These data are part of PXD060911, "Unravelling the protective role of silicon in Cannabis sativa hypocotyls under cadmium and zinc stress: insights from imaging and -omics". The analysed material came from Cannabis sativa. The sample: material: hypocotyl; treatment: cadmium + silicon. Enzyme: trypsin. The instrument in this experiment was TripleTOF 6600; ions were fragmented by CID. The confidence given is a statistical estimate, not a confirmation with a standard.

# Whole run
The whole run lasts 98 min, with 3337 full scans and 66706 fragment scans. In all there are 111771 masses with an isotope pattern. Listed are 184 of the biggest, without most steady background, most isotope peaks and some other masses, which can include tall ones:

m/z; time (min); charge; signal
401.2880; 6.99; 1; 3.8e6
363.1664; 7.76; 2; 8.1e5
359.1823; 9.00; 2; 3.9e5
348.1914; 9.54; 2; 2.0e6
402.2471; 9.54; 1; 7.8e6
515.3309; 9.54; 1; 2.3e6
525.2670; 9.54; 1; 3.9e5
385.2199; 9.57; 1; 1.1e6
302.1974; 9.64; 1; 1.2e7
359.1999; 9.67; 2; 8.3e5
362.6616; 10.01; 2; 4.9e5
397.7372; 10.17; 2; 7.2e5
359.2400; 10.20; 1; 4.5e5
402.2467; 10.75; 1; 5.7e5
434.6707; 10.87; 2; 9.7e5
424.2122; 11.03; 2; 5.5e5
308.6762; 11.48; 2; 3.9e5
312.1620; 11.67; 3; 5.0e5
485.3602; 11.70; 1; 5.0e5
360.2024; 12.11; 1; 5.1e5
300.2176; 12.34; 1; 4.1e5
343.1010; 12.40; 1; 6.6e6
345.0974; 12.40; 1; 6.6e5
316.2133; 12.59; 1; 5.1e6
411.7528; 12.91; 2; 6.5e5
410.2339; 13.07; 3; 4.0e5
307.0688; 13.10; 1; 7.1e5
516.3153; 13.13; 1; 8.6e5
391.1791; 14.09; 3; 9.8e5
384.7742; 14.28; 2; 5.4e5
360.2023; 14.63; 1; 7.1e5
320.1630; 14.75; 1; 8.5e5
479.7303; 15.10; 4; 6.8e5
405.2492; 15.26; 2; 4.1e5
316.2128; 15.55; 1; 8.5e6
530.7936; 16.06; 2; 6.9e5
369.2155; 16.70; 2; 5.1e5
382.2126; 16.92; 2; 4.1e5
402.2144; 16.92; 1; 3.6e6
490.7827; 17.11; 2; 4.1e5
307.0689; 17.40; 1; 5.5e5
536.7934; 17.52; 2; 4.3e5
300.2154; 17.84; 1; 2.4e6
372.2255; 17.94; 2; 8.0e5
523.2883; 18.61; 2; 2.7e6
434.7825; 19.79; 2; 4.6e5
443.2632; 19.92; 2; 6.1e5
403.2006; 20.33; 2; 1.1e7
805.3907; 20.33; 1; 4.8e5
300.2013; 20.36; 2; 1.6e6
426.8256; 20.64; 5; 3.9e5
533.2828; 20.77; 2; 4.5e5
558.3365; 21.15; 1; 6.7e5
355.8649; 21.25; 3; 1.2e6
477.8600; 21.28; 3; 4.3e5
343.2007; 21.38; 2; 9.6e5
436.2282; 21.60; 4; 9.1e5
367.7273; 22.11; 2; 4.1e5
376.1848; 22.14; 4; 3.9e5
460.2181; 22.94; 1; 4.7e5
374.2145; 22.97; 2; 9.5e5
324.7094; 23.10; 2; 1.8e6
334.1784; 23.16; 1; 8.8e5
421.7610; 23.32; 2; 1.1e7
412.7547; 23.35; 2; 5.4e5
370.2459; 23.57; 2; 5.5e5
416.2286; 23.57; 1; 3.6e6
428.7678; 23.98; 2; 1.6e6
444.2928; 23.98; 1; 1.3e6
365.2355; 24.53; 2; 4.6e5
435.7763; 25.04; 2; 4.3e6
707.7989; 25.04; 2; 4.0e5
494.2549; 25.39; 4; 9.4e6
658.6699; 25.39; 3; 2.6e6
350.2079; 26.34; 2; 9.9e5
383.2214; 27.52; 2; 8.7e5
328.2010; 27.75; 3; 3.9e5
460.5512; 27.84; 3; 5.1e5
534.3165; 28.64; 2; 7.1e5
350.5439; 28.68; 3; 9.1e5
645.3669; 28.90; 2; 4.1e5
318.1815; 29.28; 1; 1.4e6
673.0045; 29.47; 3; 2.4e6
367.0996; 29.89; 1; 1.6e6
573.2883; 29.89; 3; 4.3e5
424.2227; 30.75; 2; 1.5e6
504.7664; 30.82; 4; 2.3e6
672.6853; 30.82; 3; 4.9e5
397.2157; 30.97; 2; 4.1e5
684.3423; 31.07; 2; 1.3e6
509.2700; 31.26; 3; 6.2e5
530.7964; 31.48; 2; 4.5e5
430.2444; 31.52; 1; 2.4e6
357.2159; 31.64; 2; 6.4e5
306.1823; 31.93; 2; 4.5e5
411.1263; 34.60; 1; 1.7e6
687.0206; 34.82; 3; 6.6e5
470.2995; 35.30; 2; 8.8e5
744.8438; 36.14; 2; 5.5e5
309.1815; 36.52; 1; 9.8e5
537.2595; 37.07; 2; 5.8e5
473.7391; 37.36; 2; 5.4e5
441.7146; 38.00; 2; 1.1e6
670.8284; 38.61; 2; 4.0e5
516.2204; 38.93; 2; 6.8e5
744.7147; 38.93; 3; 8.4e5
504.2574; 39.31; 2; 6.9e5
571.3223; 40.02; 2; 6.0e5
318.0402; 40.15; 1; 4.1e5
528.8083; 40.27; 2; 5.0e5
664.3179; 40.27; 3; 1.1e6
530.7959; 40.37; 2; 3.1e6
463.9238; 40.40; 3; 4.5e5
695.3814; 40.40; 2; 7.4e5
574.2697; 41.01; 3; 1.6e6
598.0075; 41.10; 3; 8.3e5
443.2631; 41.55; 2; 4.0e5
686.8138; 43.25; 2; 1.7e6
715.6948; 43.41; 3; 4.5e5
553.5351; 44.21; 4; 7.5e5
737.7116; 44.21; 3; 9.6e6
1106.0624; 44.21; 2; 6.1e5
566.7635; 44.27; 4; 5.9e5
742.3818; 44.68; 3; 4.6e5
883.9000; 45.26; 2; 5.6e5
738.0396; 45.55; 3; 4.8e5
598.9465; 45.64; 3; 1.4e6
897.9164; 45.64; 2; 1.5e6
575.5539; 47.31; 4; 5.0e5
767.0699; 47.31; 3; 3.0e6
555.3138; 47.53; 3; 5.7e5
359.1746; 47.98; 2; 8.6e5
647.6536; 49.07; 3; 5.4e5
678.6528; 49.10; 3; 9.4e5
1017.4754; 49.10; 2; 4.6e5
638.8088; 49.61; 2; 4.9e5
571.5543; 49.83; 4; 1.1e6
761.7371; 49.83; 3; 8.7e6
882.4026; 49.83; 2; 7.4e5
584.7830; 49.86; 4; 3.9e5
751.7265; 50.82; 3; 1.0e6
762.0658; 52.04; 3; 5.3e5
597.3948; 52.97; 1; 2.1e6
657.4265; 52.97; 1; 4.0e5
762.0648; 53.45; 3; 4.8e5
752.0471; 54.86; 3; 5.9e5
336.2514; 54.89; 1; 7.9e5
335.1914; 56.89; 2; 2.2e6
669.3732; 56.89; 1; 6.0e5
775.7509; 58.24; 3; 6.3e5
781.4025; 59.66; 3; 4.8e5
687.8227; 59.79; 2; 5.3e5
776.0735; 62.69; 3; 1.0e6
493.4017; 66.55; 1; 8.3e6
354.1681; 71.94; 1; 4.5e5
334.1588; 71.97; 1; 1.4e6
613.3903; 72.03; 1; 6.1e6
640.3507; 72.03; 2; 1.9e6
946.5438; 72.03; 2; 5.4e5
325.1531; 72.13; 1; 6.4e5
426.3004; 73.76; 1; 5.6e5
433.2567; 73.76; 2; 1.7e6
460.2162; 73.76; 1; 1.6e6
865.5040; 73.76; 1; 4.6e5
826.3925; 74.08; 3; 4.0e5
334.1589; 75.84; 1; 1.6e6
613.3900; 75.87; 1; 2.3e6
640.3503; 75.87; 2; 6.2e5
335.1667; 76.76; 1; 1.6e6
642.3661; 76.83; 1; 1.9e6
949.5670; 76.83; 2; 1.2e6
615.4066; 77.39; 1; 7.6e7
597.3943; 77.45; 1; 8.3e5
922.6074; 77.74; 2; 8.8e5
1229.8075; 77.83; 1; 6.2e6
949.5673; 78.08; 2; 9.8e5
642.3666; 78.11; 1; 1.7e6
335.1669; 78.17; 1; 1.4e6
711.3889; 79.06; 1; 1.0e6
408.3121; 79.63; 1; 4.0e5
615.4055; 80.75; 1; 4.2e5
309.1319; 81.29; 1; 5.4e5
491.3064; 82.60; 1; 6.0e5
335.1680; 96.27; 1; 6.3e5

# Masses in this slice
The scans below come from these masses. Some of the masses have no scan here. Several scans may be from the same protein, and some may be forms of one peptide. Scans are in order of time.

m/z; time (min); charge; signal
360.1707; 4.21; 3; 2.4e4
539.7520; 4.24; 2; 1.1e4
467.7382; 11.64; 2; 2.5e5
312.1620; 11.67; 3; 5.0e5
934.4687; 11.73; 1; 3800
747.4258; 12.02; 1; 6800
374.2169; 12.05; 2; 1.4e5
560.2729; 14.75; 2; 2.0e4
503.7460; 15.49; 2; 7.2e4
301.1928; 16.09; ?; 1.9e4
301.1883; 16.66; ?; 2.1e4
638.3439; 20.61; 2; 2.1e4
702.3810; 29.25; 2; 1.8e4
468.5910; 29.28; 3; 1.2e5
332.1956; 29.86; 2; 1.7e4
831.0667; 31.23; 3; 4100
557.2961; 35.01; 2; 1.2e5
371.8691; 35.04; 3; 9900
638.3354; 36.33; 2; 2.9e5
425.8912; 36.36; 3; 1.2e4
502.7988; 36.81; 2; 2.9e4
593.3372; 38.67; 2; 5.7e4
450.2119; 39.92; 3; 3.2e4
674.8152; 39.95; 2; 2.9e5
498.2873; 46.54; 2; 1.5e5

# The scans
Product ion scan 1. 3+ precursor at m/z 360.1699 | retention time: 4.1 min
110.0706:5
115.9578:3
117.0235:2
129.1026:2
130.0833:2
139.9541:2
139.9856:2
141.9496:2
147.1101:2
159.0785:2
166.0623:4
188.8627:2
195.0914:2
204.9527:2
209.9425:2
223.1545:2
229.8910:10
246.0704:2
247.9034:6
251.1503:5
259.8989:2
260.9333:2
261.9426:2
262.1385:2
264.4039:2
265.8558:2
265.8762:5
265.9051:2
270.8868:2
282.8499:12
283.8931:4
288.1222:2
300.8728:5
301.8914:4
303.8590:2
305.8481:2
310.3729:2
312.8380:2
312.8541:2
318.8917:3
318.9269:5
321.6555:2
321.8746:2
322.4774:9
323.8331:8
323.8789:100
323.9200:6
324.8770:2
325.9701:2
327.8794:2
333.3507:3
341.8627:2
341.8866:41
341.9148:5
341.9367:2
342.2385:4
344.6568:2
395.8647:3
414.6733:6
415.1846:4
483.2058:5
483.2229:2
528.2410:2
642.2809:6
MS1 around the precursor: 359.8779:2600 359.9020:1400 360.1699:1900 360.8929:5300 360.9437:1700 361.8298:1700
Fragment assignments: imm H = 110.0706, y1-H2O = 129.1026, y1 = 147.1101, a2 = 223.1545, b2 = 251.1503, y2 = 262.1385, b7 2+ = 344.6568, y8 2+ = 414.6733, y9 2+ = 483.2058, y4 = 528.2410, y6 = 642.2809
Possible identities:
* IHGEGGHEDK - 0.90

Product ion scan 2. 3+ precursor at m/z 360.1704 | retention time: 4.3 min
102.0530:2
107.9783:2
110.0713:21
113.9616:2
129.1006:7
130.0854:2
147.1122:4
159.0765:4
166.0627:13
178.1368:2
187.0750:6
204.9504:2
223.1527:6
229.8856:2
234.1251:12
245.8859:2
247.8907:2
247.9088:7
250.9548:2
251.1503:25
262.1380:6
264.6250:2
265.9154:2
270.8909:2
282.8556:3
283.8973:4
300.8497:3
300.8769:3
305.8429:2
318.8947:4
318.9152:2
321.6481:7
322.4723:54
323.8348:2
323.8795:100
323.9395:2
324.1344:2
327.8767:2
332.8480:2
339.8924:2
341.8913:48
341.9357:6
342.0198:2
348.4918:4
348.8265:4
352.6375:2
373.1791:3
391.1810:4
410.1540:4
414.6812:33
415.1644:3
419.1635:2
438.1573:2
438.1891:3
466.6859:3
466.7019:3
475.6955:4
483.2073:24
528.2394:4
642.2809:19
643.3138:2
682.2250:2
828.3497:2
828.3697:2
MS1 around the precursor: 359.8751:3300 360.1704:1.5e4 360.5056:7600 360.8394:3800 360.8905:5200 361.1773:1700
Same precursor as scan 1 and at about the same time. Shared peaks include scan 1's b2, y1, y2, y4, y6, y8 2+ and y9 2+.
Fragment assignments: imm H = 110.0713, y1-H2O = 129.1006, y1-NH3 = 130.0854, y1 = 147.1122, a2 = 223.1527, b2 = 251.1503, y2 = 262.1380, y4 2+ = 264.6250, y6 2+ = 321.6481, y9 3+ = 322.4723, y3-H2O = 373.1791, y3 = 391.1810, y8 2+ = 414.6812, b9 2+ = 466.7019, y9 2+ = 483.2073, y4 = 528.2394, y6 = 642.2809, y8 = 828.3497
Possible identities:
* IHGEGGHEDK - 0.99

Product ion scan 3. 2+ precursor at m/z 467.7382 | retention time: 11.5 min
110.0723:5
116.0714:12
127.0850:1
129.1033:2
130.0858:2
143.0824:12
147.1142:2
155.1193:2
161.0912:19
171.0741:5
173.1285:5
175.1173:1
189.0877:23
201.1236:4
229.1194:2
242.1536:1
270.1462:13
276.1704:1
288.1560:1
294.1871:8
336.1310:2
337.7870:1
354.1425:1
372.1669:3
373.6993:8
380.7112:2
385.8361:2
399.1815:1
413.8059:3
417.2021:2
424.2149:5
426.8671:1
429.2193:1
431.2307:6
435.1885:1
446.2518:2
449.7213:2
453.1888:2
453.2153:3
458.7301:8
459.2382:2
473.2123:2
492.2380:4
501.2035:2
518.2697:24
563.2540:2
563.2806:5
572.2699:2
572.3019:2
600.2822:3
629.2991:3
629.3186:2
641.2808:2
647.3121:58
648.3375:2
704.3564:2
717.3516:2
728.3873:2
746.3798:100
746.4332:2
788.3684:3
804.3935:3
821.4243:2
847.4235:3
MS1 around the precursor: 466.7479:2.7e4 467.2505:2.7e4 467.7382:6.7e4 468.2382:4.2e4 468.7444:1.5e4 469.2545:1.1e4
Fragment assignments: imm H = 110.0723, y1-H2O = 129.1033, y1-NH3 = 130.0858, y1 = 147.1142, a2 = 161.0912, b2-H2O = 171.0741, int(TV-CO) = 173.1285, b2 = 189.0877, int(TV) = 201.1236, int(VE) = 229.1194, b3-H2O = 270.1462, y2-H2O = 276.1704, b3 = 288.1560, int(ESH-H2O) = 336.1310, int(ESH) = 354.1425, int(SHF) = 372.1669, y6 2+ = 373.6993, b4-H2O = 399.1815, b4 = 417.2021, y7 2+ = 424.2149, precursor-H2O 2+ = 458.7301, y4 = 518.2697, y5-H2O = 629.2991, b6 = 641.2808, y5 = 647.3121, y6 = 746.3798, b7 = 788.3684, y7 = 847.4235
Possible identities:
* STVESHFK - 0.99

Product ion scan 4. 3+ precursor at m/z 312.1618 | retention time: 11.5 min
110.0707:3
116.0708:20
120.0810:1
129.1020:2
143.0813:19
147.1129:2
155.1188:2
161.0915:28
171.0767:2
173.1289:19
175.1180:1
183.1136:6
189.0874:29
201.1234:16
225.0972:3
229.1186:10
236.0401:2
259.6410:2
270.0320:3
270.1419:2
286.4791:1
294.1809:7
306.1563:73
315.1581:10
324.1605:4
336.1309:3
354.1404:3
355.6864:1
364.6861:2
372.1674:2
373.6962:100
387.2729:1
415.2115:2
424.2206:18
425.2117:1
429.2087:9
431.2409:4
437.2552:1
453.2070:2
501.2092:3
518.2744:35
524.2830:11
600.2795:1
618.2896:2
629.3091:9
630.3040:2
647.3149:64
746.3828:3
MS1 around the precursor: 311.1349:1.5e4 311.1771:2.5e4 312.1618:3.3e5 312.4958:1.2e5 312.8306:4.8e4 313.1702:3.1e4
Same neutral mass as scan 3, in a different charge state and at about the same time. The peaks in common include that scan's b2, y1, y4, y5, y6, y6 2+ and y7 2+.
Fragment assignments: imm H = 110.0707, imm F = 120.0810, y1-H2O = 129.1020, y1 = 147.1129, a2 = 161.0915, b2-H2O = 171.0767, int(TV-CO) = 173.1289, int(TV-H2O) = 183.1136, b2 = 189.0874, int(TV) = 201.1234, int(SH) = 225.0972, int(VE) = 229.1186, y4 2+ = 259.6410, b3-H2O = 270.1419, y2 = 294.1809, precursor-H2O 3+ = 306.1563, y5-H2O 2+ = 315.1581, y5 2+ = 324.1605, int(ESH-H2O) = 336.1309, int(ESH) = 354.1404, y6-H2O 2+ = 364.6861, int(SHF) = 372.1674, y6 2+ = 373.6962, y7-H2O 2+ = 415.2115, y7 2+ = 424.2206, y3 = 431.2409, int(VESH) = 453.2070, int(ESHF) = 501.2092, y4 = 518.2744, y5-H2O = 629.3091, y5 = 647.3149, y6 = 746.3828
Possible identities:
* STVESHFK - 0.99

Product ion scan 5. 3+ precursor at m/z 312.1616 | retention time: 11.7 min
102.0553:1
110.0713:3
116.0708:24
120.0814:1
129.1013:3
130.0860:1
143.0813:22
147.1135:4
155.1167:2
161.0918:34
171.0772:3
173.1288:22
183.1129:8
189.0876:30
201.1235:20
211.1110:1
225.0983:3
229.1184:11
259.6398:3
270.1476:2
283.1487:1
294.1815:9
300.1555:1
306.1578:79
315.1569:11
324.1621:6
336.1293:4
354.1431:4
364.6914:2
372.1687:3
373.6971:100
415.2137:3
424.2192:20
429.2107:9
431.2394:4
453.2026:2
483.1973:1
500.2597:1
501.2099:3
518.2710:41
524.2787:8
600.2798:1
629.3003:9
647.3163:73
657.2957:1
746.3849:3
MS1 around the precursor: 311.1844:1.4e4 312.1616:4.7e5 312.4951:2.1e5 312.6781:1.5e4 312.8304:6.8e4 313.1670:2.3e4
The same precursor as scan 4 and at about the same time. Recurring here: scan 4's y3, y4, y4 2+, y5, y5 2+, y6, y6 2+ and y7 2+.
Fragment assignments: imm E = 102.0553, imm H = 110.0713, imm F = 120.0814, y1-H2O = 129.1013, y1-NH3 = 130.0860, y1 = 147.1135, a2 = 161.0918, b2-H2O = 171.0772, int(TV-CO) = 173.1288, int(TV-H2O) = 183.1129, b2 = 189.0876, int(TV) = 201.1235, int(SH) = 225.0983, int(VE) = 229.1184, y4 2+ = 259.6398, b3-H2O = 270.1476, y7 3+ = 283.1487, y2 = 294.1815, precursor-H2O 3+ = 306.1578, y5-H2O 2+ = 315.1569, y5 2+ = 324.1621, int(ESH-H2O) = 336.1293, int(ESH) = 354.1431, y6-H2O 2+ = 364.6914, int(SHF) = 372.1687, y6 2+ = 373.6971, y7-H2O 2+ = 415.2137, y7 2+ = 424.2192, y3 = 431.2394, y4-H2O = 500.2597, int(ESHF) = 501.2099, y4 = 518.2710, y5-H2O = 629.3003, y5 = 647.3163, y6 = 746.3849
Possible identities:
* STVESHFK - 0.99

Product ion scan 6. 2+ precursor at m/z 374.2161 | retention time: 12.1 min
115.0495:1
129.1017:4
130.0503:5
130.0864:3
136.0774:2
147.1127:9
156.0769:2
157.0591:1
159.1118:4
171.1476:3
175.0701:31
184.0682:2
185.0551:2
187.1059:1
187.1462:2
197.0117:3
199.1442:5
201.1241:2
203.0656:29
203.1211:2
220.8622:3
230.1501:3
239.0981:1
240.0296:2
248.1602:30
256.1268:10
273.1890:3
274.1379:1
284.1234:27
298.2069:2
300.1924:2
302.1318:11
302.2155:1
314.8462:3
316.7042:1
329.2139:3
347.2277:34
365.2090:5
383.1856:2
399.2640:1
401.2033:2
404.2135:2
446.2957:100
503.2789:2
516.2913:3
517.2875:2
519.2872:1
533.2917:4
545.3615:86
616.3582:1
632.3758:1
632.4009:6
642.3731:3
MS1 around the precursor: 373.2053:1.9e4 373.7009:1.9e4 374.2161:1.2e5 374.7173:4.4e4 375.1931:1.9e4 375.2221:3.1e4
Fragment assignments: y1-H2O = 129.1017, y1-NH3 = 130.0864, y1 = 147.1127, int(SV-CO) = 159.1118, int(VV-CO) = 171.1476, a2 = 175.0701, b2-H2O = 185.0551, int(SV) = 187.1059, int(VV) = 199.1442, int(VT) = 201.1241, b2 = 203.0656, y2-H2O = 230.1501, y2 = 248.1602, y5 2+ = 273.1890, a3 = 274.1379, b3-H2O = 284.1234, int(VVT) = 300.1924, b3 = 302.1318, y6 2+ = 316.7042, y3-H2O = 329.2139, y3 = 347.2277, precursor-H2O 2+ = 365.2090, b4-H2O = 383.1856, b4 = 401.2033, y4 = 446.2957, y5 = 545.3615, y6 = 632.4009
Possible identities:
* DSVVVTK - 0.99

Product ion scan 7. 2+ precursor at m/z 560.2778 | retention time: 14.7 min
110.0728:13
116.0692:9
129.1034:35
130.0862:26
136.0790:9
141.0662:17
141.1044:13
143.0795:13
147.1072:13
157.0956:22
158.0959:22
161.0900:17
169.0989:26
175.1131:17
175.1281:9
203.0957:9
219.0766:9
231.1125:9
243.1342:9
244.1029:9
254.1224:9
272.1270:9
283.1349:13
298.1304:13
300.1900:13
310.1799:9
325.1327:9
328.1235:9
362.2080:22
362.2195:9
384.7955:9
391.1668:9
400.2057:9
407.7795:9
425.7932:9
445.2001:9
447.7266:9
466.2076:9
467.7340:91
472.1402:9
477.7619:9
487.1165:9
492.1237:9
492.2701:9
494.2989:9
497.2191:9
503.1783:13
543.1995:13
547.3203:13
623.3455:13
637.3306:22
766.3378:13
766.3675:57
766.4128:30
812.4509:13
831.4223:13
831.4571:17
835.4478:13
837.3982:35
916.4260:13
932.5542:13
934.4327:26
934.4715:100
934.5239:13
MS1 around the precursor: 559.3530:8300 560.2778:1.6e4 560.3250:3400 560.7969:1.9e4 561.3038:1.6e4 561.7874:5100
Fragment assignments: y1-H2O = 129.1034, y1-NH3 = 130.0862, b3 = 283.1349, y3 = 362.2080, y8 2+ = 467.7340, y5 = 637.3306, y6 = 766.3675, y7 = 837.3982, y8 = 934.4715
Possible identities:
* NAPAEFQNTK - 0.99

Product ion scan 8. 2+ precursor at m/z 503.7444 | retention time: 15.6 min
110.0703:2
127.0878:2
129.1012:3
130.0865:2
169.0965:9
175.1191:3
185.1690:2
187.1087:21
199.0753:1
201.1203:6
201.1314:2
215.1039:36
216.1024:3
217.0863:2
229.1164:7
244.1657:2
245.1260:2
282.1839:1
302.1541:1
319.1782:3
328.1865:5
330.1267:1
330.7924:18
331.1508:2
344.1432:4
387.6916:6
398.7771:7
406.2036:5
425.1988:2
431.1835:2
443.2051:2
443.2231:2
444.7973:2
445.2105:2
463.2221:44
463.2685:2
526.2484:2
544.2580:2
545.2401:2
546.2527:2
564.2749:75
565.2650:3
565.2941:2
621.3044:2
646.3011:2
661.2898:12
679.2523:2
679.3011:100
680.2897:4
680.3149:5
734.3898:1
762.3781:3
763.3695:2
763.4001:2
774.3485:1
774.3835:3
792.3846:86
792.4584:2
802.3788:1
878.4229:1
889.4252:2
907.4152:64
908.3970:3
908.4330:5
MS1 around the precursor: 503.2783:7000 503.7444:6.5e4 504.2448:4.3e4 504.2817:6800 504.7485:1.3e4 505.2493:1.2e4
Fragment assignments: y1 = 175.1191, a2 = 187.1087, b2 = 215.1039, int(DL) = 229.1164, y2-NH3 = 245.1260, y3 = 319.1782, b3 = 328.1865, y7-H2O 2+ = 331.1508, int(DLD) = 344.1432, y8-H2O 2+ = 387.6916, y4 = 406.2036, b4-H2O = 425.1988, b4 = 443.2051, y5-H2O = 445.2105, y5 = 463.2221, b5-H2O = 526.2484, b5 = 544.2580, y6-H2O = 546.2527, y6 = 564.2749, y7-H2O = 661.2898, y7 = 679.3011, y8-H2O = 774.3835, y8 = 792.3846, y9 = 907.4152
Possible identities:
* VDLDTGSGSR - 0.99

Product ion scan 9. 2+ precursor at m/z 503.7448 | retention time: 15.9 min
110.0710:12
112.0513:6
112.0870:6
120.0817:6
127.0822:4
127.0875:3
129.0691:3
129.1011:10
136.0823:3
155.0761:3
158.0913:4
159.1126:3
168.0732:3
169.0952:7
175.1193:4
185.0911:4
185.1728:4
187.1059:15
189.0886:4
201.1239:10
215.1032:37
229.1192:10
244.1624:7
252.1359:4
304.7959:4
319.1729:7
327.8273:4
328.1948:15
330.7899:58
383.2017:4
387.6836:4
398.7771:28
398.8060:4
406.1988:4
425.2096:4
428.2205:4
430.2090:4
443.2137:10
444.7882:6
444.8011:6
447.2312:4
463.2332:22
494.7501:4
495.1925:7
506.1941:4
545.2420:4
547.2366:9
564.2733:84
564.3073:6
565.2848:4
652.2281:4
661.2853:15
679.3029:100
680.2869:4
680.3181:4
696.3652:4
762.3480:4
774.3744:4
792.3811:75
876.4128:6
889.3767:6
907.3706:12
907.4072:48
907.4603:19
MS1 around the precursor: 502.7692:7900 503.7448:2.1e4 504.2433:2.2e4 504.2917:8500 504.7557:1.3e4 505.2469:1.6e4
Same precursor as scan 8 and at about the same time. Shared peaks include scan 8's y1, y3, y4, y5, y6, y7, y8 and y9.
Fragment assignments: imm R-NH3 = 112.0870, y1-NH3 = 158.0913, y1 = 175.1193, a2 = 187.1059, int(DL-CO) = 201.1239, b2 = 215.1032, int(DL) = 229.1192, y3 = 319.1729, y4 = 406.1988, b4-H2O = 425.2096, b4 = 443.2137, y5 = 463.2332, y6 = 564.2733, y7-H2O = 661.2853, y7 = 679.3029, y8-H2O = 774.3744, y8 = 792.3811, y9 = 907.4072
Possible identities:
* VDLDTGSGSR - 0.99

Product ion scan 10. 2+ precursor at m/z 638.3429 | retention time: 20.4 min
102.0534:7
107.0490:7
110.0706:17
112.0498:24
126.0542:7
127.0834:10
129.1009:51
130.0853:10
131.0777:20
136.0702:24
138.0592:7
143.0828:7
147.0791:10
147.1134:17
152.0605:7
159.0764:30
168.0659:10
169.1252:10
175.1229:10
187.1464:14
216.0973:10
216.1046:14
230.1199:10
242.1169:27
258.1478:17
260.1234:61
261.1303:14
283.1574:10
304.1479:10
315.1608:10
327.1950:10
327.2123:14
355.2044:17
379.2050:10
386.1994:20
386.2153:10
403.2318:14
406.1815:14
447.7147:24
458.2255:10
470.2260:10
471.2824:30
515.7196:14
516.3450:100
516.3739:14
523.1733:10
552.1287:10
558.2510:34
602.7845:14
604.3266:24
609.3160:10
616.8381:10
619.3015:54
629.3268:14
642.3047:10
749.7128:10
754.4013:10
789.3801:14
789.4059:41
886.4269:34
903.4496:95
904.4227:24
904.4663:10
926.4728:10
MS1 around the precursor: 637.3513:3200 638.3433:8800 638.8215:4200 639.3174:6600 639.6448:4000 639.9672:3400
Fragment assignments: y1-H2O = 129.1009, y1-NH3 = 130.0853, y1 = 147.1134, b2 = 159.0764, b3-H2O = 242.1169, y2-NH3 = 258.1478, b3 = 260.1234, y3-NH3 = 386.1994, y3 = 403.2318, int(LTDQ) = 458.2255, b5-NH3 = 470.2260, y5 = 619.3015, precursor-H2O 2+ = 629.3268, y7 = 789.4059, y8-NH3 = 886.4269, y8 = 903.4496
Possible identities:
* TGTLNGLTDQQK - 0.90

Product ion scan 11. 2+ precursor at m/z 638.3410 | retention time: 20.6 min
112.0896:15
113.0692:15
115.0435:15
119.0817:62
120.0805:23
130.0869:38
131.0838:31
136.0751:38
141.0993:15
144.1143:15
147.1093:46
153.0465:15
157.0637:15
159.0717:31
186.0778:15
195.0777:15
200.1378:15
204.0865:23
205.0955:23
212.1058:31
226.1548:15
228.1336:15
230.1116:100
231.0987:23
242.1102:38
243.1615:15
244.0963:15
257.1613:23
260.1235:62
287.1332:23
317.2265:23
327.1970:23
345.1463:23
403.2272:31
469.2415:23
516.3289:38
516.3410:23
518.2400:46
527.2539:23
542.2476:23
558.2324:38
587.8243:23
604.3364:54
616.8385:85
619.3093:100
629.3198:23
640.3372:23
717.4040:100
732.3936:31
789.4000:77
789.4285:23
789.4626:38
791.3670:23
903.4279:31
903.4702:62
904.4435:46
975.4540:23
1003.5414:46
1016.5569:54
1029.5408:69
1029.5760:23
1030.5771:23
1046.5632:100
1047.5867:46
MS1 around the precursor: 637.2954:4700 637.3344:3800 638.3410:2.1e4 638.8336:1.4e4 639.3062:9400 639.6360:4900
The same precursor as scan 10 and at about the same time. The peaks in common include scan 10's b3, y3, y5, y7 and y8.
Fragment assignments: y1-NH3 = 130.0869, a2 = 131.0838, b3-H2O = 242.1102, y2-H2O = 257.1613, b3 = 260.1235, y3 = 403.2272, b5-H2O = 469.2415, b6-NH3 = 527.2539, y5 = 619.3093, precursor-H2O 2+ = 629.3198, b7-NH3 = 640.3372, y6 = 732.3936, y7 = 789.4000, y8 = 903.4702, y9 = 1016.5569
Possible identities:
* TGTLNGLTDQQK - 0.90

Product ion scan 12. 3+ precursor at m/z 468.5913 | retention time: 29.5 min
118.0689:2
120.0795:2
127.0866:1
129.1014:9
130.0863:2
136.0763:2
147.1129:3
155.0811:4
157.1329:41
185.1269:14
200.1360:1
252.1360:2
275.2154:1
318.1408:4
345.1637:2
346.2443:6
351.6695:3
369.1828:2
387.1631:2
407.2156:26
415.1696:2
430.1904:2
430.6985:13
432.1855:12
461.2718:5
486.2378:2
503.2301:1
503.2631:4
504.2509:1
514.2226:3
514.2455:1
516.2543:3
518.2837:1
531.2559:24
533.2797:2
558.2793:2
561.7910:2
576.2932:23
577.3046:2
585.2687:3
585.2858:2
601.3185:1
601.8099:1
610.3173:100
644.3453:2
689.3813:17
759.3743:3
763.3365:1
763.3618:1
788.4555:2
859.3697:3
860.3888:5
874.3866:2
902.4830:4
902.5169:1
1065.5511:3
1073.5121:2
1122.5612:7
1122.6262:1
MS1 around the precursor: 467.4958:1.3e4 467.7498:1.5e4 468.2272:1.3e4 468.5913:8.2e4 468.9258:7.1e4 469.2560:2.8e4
Fragment assignments: int(PG-CO) = 127.0866, y1-H2O = 129.1014, y1-NH3 = 130.0863, imm Y = 136.0763, y1 = 147.1129, int(PG) = 155.0811, a2 = 157.1329, b2 = 185.1269, int(PGY) = 318.1408, y3 = 346.2443, y11 3+ = 407.2156, int(DDAK) = 430.1904, int(PGYN) = 432.1855, y4 = 461.2718, int(PGYNV) = 531.2559, y9 2+ = 533.2797, y5-H2O = 558.2793, y10 2+ = 561.7910, y5 = 576.2932, y11-H2O 2+ = 601.3185, y11-NH3 2+ = 601.8099, y11 2+ = 610.3173, y6 = 689.3813, y7 = 788.4555, y8 = 902.4830, y9 = 1065.5511, y10 = 1122.5612
Possible identities:
* AIPGYNVIDDAKK - 0.99

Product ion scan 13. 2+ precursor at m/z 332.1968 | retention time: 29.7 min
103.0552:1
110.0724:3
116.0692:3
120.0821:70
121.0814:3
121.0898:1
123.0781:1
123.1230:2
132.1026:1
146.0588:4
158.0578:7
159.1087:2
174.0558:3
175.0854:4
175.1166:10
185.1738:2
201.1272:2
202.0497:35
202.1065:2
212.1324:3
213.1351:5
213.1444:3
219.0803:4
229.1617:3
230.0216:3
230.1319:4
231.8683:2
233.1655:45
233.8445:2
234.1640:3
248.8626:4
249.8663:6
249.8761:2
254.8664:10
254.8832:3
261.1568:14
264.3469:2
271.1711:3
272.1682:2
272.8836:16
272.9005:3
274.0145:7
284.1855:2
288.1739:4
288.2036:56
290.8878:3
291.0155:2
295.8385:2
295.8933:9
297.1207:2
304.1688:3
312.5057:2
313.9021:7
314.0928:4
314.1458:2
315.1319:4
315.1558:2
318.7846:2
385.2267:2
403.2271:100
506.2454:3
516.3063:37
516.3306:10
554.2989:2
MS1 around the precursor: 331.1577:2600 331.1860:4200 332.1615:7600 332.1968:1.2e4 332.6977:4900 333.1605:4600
Fragment assignments: no ion series assigned
Possible identities: unassigned

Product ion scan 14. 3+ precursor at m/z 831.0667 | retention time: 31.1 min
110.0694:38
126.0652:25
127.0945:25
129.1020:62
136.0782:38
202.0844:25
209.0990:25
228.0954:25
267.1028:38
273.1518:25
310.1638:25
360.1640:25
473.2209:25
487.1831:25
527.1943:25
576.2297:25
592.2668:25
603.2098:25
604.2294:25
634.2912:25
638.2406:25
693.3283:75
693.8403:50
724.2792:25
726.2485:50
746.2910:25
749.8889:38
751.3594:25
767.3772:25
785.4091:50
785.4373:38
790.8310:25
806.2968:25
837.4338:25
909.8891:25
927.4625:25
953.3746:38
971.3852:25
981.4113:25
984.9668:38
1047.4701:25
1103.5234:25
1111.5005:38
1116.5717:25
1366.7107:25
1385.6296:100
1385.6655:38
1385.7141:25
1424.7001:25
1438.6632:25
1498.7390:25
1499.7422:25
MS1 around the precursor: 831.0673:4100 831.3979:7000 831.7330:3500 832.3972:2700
Fragment assignments: y1-H2O = 129.1020, imm Y = 136.0782, b3 = 202.0844, b7 = 638.2406, y13 2+ = 693.3283, y14 2+ = 749.8889, y15 2+ = 785.4091, b9-NH3 = 806.2968, y18 2+ = 927.4625, y19 2+ = 984.9668, y9 = 1103.5234, y13 = 1385.6655, y14 = 1498.7390, y14 isotope = 1499.7422
Possible identities:
* GGSTGYDNAVALPAGGRGDEEELQK - 0.90

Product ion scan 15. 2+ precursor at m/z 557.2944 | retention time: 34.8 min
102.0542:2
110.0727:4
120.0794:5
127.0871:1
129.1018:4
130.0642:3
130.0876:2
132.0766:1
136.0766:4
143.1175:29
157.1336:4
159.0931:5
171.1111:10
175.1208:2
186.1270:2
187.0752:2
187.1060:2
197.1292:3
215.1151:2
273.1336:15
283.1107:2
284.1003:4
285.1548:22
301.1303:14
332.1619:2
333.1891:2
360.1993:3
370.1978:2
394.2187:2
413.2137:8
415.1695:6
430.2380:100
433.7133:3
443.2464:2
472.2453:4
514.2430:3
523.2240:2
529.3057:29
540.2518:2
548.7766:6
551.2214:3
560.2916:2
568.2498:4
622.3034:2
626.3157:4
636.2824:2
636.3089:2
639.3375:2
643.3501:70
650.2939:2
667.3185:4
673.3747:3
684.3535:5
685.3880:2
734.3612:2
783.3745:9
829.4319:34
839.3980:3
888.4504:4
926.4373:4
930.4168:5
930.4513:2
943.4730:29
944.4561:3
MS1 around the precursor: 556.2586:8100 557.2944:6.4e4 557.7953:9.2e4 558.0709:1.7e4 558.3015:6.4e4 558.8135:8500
Fragment assignments: a2 = 143.1175, imm W = 159.0931, b2 = 171.1111, y1 = 175.1208, int(VP) = 197.1292, y2-NH3 = 215.1151, int(NW-CO) = 273.1336, b3 = 285.1548, int(NW) = 301.1303, y3 = 333.1891, y4-NH3 = 413.2137, int(NWN) = 415.1695, y4 = 430.2380, y8 2+ = 472.2453, int(NWNV) = 514.2430, y5 = 529.3057, precursor-NH3 2+ = 548.7766, b5-NH3 = 568.2498, y6-NH3 = 626.3157, y6 = 643.3501, b6-NH3 = 667.3185, b6 = 684.3535, y7 = 829.4319, y8-NH3 = 926.4373, y8 = 943.4730
Possible identities:
* GINWNVPTGR - 0.99

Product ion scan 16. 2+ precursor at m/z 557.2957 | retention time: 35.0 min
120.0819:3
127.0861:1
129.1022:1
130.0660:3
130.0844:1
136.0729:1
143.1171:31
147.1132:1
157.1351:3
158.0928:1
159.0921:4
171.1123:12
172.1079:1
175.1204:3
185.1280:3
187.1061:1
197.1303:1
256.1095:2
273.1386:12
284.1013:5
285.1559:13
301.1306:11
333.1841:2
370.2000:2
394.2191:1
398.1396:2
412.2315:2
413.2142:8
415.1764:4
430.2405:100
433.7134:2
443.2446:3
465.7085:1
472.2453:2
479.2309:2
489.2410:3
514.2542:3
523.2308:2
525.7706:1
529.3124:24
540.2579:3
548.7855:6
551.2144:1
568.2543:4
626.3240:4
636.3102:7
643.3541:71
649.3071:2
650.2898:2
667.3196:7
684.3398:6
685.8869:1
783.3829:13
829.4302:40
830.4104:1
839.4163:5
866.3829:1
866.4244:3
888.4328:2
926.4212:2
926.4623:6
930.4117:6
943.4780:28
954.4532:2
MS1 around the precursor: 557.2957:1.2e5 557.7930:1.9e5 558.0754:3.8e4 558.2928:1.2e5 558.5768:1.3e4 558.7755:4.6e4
The same precursor as scan 15 and at about the same time. Recurring here: that scan's y1, y3, y4, y5, y6, y7, y8 and y8 2+.
Fragment assignments: a2 = 143.1171, y1-NH3 = 158.0928, imm W = 159.0921, b2 = 171.1123, y1 = 175.1204, int(VP) = 197.1303, b3 = 285.1559, int(NW) = 301.1306, y3 = 333.1841, y4-H2O = 412.2315, y4-NH3 = 413.2142, y4 = 430.2405, y8 2+ = 472.2453, y5 = 529.3124, precursor-NH3 2+ = 548.7855, b5-NH3 = 568.2543, y6-NH3 = 626.3240, y6 = 643.3541, b6-NH3 = 667.3196, b6 = 684.3398, y7 = 829.4302, y8-NH3 = 926.4623, y8 = 943.4780
Possible identities:
* GINWNVPTGR - 0.99

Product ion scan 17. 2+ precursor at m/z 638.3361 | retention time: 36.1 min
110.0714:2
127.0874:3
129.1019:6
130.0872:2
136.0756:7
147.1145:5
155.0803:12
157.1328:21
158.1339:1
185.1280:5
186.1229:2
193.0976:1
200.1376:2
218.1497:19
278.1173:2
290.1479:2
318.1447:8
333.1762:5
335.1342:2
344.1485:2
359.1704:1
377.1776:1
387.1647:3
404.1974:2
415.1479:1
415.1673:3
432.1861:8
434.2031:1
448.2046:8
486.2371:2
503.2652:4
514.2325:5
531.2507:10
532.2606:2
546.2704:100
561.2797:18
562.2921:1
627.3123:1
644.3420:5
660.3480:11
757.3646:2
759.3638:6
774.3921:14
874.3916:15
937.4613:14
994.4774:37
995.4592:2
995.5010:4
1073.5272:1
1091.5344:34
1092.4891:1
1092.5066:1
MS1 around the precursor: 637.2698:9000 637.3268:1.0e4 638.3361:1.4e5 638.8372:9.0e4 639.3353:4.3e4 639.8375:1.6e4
Relative to scan 12, this peptide measures about 128.09 Da lighter. Recurring here: that scan's b2 and y1. Shifted by that mass: scan 12's y3 to 218.1497 (y2 here), y4 to 333.1762 (y3 here), y5 to 448.2046 (y4 here), y6 to 561.2797 (y5 here), y7 to 660.3480 (y6 here).
Fragment assignments: int(PG-CO) = 127.0874, y1-H2O = 129.1019, y1-NH3 = 130.0872, imm Y = 136.0756, y1 = 147.1145, int(PG) = 155.0803, a2 = 157.1328, b2 = 185.1280, y2-H2O = 200.1376, y2 = 218.1497, int(PGY) = 318.1447, y3 = 333.1762, int(GYN) = 335.1342, int(PGYN) = 432.1861, int(GYNV) = 434.2031, y4 = 448.2046, y10 2+ = 546.2704, y5 = 561.2797, int(PGYNVI) = 644.3420, y6 = 660.3480, y7-NH3 = 757.3646, y7 = 774.3921, y8 = 937.4613, y9 = 994.4774, y10-H2O = 1073.5272, y10 = 1091.5344
Possible identities:
* AIPGYNVIDDAK - 0.99

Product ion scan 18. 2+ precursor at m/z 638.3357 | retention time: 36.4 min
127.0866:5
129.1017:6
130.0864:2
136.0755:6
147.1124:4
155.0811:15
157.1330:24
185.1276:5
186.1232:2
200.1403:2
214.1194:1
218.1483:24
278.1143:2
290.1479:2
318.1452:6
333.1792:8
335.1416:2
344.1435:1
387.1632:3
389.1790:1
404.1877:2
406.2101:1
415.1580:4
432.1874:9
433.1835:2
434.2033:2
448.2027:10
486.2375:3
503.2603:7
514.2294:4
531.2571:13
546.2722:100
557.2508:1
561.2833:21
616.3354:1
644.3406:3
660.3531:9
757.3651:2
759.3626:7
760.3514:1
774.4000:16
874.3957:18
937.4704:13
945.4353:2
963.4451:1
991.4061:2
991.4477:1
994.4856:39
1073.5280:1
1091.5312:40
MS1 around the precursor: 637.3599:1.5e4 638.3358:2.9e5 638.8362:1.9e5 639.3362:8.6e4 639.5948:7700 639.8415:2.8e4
The same precursor as scan 17 and at about the same time. Shared peaks include scan 17's y4, y5, y6, y7, y8, y9, y10 and y10 2+.
Fragment assignments: int(PG-CO) = 127.0866, y1-H2O = 129.1017, y1-NH3 = 130.0864, imm Y = 136.0755, y1 = 147.1124, int(PG) = 155.0811, a2 = 157.1330, b2 = 185.1276, int(NV-CO) = 186.1232, y2-H2O = 200.1403, int(NV) = 214.1194, y2 = 218.1483, int(YN) = 278.1143, int(PGY) = 318.1452, y3 = 333.1792, int(IDD) = 344.1435, int(PGYN) = 432.1874, int(GYNV) = 434.2033, y4 = 448.2027, int(PGYNV) = 531.2571, y10 2+ = 546.2722, y5 = 561.2833, int(PGYNVI) = 644.3406, y6 = 660.3531, y7-NH3 = 757.3651, y7 = 774.4000, y8 = 937.4704, y9 = 994.4856, y10-H2O = 1073.5280, y10 = 1091.5312
Possible identities:
* AIPGYNVIDDAK - 0.99

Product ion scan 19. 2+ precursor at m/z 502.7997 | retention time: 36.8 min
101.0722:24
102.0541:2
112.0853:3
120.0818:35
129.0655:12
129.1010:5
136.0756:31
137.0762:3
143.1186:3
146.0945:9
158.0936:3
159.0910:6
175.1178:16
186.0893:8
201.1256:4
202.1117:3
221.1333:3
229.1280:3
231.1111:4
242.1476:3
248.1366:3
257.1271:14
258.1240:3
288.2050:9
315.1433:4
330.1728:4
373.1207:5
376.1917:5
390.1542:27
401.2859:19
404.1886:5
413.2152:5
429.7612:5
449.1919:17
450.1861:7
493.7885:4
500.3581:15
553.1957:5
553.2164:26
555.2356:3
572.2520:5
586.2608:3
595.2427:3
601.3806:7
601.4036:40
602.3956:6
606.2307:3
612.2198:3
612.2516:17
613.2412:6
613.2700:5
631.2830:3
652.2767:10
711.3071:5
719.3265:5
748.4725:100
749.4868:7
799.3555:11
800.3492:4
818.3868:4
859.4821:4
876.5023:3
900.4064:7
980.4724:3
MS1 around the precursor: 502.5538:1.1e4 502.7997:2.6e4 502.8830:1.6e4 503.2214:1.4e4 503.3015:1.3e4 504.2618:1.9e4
Fragment assignments: a2 = 101.0722, imm R-NH3 = 112.0853, imm F = 120.0818, b2 = 129.0655, y1-NH3 = 158.0936, y1 = 175.1178, int(GQ) = 186.0893, int(TV) = 201.1256, a3 = 229.1280, b3 = 257.1271, y2 = 288.2050, y3 = 401.2859, b4 = 404.1886, y7-H2O 2+ = 429.7612, precursor-H2O 2+ = 493.7885, y4 = 500.3581, y5 = 601.4036, y6 = 748.4725
Possible identities:
* AGQFTVLIR - 0.99

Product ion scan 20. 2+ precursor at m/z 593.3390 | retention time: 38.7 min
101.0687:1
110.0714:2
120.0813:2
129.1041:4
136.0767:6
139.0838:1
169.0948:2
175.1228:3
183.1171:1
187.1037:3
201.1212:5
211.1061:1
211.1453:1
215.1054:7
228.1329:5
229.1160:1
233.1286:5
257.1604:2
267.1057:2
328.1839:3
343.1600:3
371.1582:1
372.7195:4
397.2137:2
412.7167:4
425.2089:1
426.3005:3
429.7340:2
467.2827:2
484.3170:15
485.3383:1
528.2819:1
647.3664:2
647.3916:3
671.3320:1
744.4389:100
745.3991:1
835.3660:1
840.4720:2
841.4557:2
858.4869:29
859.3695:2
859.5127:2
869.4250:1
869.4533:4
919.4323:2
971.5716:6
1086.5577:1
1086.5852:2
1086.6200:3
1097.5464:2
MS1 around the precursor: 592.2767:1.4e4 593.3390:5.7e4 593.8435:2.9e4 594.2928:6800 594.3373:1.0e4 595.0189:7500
Fragment assignments: imm Y = 136.0767, int(DI-CO) = 201.1212, int(PI) = 211.1453, b2 = 215.1054, int(IN) = 228.1329, int(DI) = 229.1160, y2-NH3 = 257.1604, b3 = 328.1839, int(DIN) = 343.1600, y6 2+ = 372.7195, b4-NH3 = 425.2089, y4 = 484.3170, y5 = 647.3916, y6 = 744.4389, y7-NH3 = 841.4557, y7 = 858.4869, y8 = 971.5716, y9 = 1086.5852
Possible identities:
* VDINPYPIVR - 0.99

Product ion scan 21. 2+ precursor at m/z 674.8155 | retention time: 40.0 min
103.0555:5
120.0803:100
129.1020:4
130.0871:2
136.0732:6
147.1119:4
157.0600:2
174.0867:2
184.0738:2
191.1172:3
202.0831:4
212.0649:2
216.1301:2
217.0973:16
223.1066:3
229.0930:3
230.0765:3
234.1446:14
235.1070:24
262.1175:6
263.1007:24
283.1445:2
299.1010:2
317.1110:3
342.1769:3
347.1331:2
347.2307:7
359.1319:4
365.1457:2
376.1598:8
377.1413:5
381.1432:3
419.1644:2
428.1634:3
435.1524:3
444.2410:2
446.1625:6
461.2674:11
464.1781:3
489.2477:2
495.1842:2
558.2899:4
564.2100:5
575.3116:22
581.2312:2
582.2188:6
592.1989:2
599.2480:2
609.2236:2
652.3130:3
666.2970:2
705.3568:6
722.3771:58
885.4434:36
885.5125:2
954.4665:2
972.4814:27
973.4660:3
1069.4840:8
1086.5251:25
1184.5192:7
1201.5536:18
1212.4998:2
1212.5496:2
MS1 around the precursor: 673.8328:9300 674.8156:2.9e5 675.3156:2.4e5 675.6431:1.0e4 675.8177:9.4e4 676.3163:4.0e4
Fragment assignments: imm F = 120.0803, y1-H2O = 129.1020, y1-NH3 = 130.0871, imm Y = 136.0732, y1 = 147.1119, int(NS-CO) = 174.0867, int(NS) = 202.0831, y2-H2O = 216.1301, int(NN) = 229.0930, int(DN) = 230.0765, y2 = 234.1446, a2 = 235.1070, int(FN) = 262.1175, b2 = 263.1007, int(NNL) = 342.1769, int(NSY-H2O) = 347.1331, y3 = 347.2307, b3-H2O = 359.1319, int(NSY) = 365.1457, int(FNN) = 376.1598, b3 = 377.1413, y4-NH3 = 444.2410, b4-H2O = 446.1625, y4 = 461.2674, b4 = 464.1781, int(FNNL) = 489.2477, y5-NH3 = 558.2899, y5 = 575.3116, b5-H2O = 609.2236, precursor-NH3 2+ = 666.2970, y6-NH3 = 705.3568, y6 = 722.3771, y7 = 885.4434, y8-H2O = 954.4665, y8 = 972.4814, y9-NH3 = 1069.4840, y9 = 1086.5251, b10-H2O = 1184.5192, y10 = 1201.5536
Possible identities:
* FDNSYFNNLSK - 0.99

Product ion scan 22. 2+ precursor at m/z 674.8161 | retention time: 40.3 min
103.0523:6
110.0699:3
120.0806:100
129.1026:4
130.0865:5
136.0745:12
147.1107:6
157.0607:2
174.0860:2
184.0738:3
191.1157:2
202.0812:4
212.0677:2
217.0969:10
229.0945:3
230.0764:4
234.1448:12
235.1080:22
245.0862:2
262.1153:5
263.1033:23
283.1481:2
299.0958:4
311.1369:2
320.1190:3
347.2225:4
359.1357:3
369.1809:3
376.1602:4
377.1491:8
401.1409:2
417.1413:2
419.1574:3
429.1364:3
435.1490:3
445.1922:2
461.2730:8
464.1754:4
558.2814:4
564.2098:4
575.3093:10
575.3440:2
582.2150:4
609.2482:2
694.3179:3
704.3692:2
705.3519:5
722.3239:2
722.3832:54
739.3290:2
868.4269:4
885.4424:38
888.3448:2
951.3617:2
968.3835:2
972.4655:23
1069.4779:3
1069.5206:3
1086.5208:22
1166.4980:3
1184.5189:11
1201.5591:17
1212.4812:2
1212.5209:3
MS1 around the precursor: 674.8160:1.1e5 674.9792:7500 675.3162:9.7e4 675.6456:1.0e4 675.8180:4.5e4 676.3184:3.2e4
Same precursor as scan 21 and at about the same time. The peaks in common include that scan's y3, y4, y5, y6, y7, y8, y9 and y10.
Fragment assignments: imm F = 120.0806, y1-H2O = 129.1026, y1-NH3 = 130.0865, imm Y = 136.0745, y1 = 147.1107, int(NS-CO) = 174.0860, int(NS) = 202.0812, int(NN) = 229.0945, int(DN) = 230.0764, y2 = 234.1448, a2 = 235.1080, b2 = 263.1033, int(YF) = 311.1369, y3 = 347.2225, b3-H2O = 359.1357, int(FNN) = 376.1602, b3 = 377.1491, y4 = 461.2730, b4 = 464.1754, y5-NH3 = 558.2814, y5 = 575.3093, y6-H2O = 704.3692, y6-NH3 = 705.3519, y6 = 722.3832, y7-NH3 = 868.4269, y7 = 885.4424, b7 = 888.3448, y8 = 972.4655, y9-NH3 = 1069.4779, y9 = 1086.5208, b10-H2O = 1184.5189, y10 = 1201.5591
Possible identities:
* FDNSYFNNLSK - 0.99

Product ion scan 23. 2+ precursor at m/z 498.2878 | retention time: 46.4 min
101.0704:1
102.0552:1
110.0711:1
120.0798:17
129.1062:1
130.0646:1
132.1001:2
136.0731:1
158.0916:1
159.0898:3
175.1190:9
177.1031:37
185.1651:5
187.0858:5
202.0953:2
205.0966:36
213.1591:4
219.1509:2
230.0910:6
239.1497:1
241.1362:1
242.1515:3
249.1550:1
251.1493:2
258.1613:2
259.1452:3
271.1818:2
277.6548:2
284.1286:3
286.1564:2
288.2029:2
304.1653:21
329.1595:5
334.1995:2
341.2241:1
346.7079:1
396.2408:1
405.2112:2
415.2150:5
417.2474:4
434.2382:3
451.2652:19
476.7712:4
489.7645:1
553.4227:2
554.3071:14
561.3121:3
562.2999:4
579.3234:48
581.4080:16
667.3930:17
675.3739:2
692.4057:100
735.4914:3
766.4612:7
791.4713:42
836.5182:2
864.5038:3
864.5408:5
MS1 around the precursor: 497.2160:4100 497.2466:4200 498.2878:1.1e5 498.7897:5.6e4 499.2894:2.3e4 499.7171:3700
Fragment assignments: imm Q = 101.0704, imm F = 120.0798, imm Y = 136.0731, y1-NH3 = 158.0916, y1 = 175.1190, a2 = 177.1031, int(VL-CO) = 185.1651, b2-H2O = 187.0858, b2 = 205.0966, int(VL) = 213.1591, int(LQ) = 242.1515, b3-H2O = 286.1564, y2 = 288.2029, b3 = 304.1653, y5 2+ = 346.7079, y6 2+ = 396.2408, int(LQY) = 405.2112, b4 = 417.2474, y3-NH3 = 434.2382, y3 = 451.2652, y4-H2O = 561.3121, y4-NH3 = 562.2999, y4 = 579.3234, y5-NH3 = 675.3739, y5 = 692.4057, y6 = 791.4713
Possible identities:
* GFVLQYLR - 0.99

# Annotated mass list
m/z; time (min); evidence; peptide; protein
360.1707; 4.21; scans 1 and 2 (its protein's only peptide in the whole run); IHGEGGHEDK; Dehydrin 13 (A0A7J6F9R9) (rests on one peptide)
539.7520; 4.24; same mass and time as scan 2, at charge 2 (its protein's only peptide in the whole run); IHGEGGHEDK; Dehydrin 13 (A0A7J6F9R9) (rests on one peptide)
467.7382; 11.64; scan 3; STVESHFK; Peroxidase (A0A7J6FYU9)
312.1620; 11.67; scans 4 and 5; STVESHFK; Peroxidase (A0A7J6FYU9)
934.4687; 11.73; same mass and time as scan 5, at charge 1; STVESHFK; Peroxidase (A0A7J6FYU9)
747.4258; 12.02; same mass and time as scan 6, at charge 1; DSVVVTK; Peroxidase (A0A7J6FYU9)
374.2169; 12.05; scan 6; DSVVVTK; Peroxidase (A0A7J6FYU9)
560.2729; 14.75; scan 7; NAPAEFQNTK; 33 kDa subunit of oxygen evolving system of photosystem II (A0A803PF68)
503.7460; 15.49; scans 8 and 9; VDLDTGSGSR; Peroxidase (A0A7J6FYU9)
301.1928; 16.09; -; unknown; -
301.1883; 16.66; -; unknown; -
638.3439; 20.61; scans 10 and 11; TGTLNGLTDQQK; FAS1 domain-containing protein (A0A7J6HAP3)
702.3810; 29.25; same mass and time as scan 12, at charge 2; AIPGYNVIDDAKK; Peroxidase (A0A7J6FYU9)
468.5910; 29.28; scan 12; AIPGYNVIDDAKK; Peroxidase (A0A7J6FYU9)
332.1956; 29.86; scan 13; unknown; -
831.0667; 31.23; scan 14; GGSTGYDNAVALPAGGRGDEEELQK; 33 kDa subunit of oxygen evolving system of photosystem II (A0A803PF68)
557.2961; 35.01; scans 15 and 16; GINWNVPTGR; Peroxidase (A0A7J6FYU9)
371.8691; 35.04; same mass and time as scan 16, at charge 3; GINWNVPTGR; Peroxidase (A0A7J6FYU9)
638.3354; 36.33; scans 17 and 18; AIPGYNVIDDAK; Peroxidase (A0A7J6FYU9)
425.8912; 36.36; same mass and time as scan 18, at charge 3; AIPGYNVIDDAK; Peroxidase (A0A7J6FYU9)
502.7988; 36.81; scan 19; AGQFTVLIR; FAS1 domain-containing protein (A0A7J6HAP3)
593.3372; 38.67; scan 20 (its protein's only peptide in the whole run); VDINPYPIVR; MD-2-related lipid-recognition domain-containing protein (A0A803QIE3) (rests on one peptide)
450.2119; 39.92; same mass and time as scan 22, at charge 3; FDNSYFNNLSK; Peroxidase (A0A7J6FYU9)
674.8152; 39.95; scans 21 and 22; FDNSYFNNLSK; Peroxidase (A0A7J6FYU9)
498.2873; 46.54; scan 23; GFVLQYLR; Peroxidase (A0A7J6FYU9)

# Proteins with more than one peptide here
- Scans 3, 4, 5, 6, 8, 9, 12, 15, 16, 17, 18, 21, 22 and 23: 8 peptides of Peroxidase (G4B88_002222, A0A7J6FYU9). These scans cover residues 47-54, 96-108, 130-146, 240-260 and 279-286 of its 323 residues.
- Scans 7 and 14: 2 peptides of 33 kDa subunit of oxygen evolving system of photosystem II (A0A803PF68). These scans cover residues 453-462 and 548-572 of its 633 residues.
- Scans 10, 11 and 19: 2 peptides of FAS1 domain-containing protein (F8388_009656, A0A7J6HAP3). These scans cover residues 51-59 and 96-107 of its 254 residues.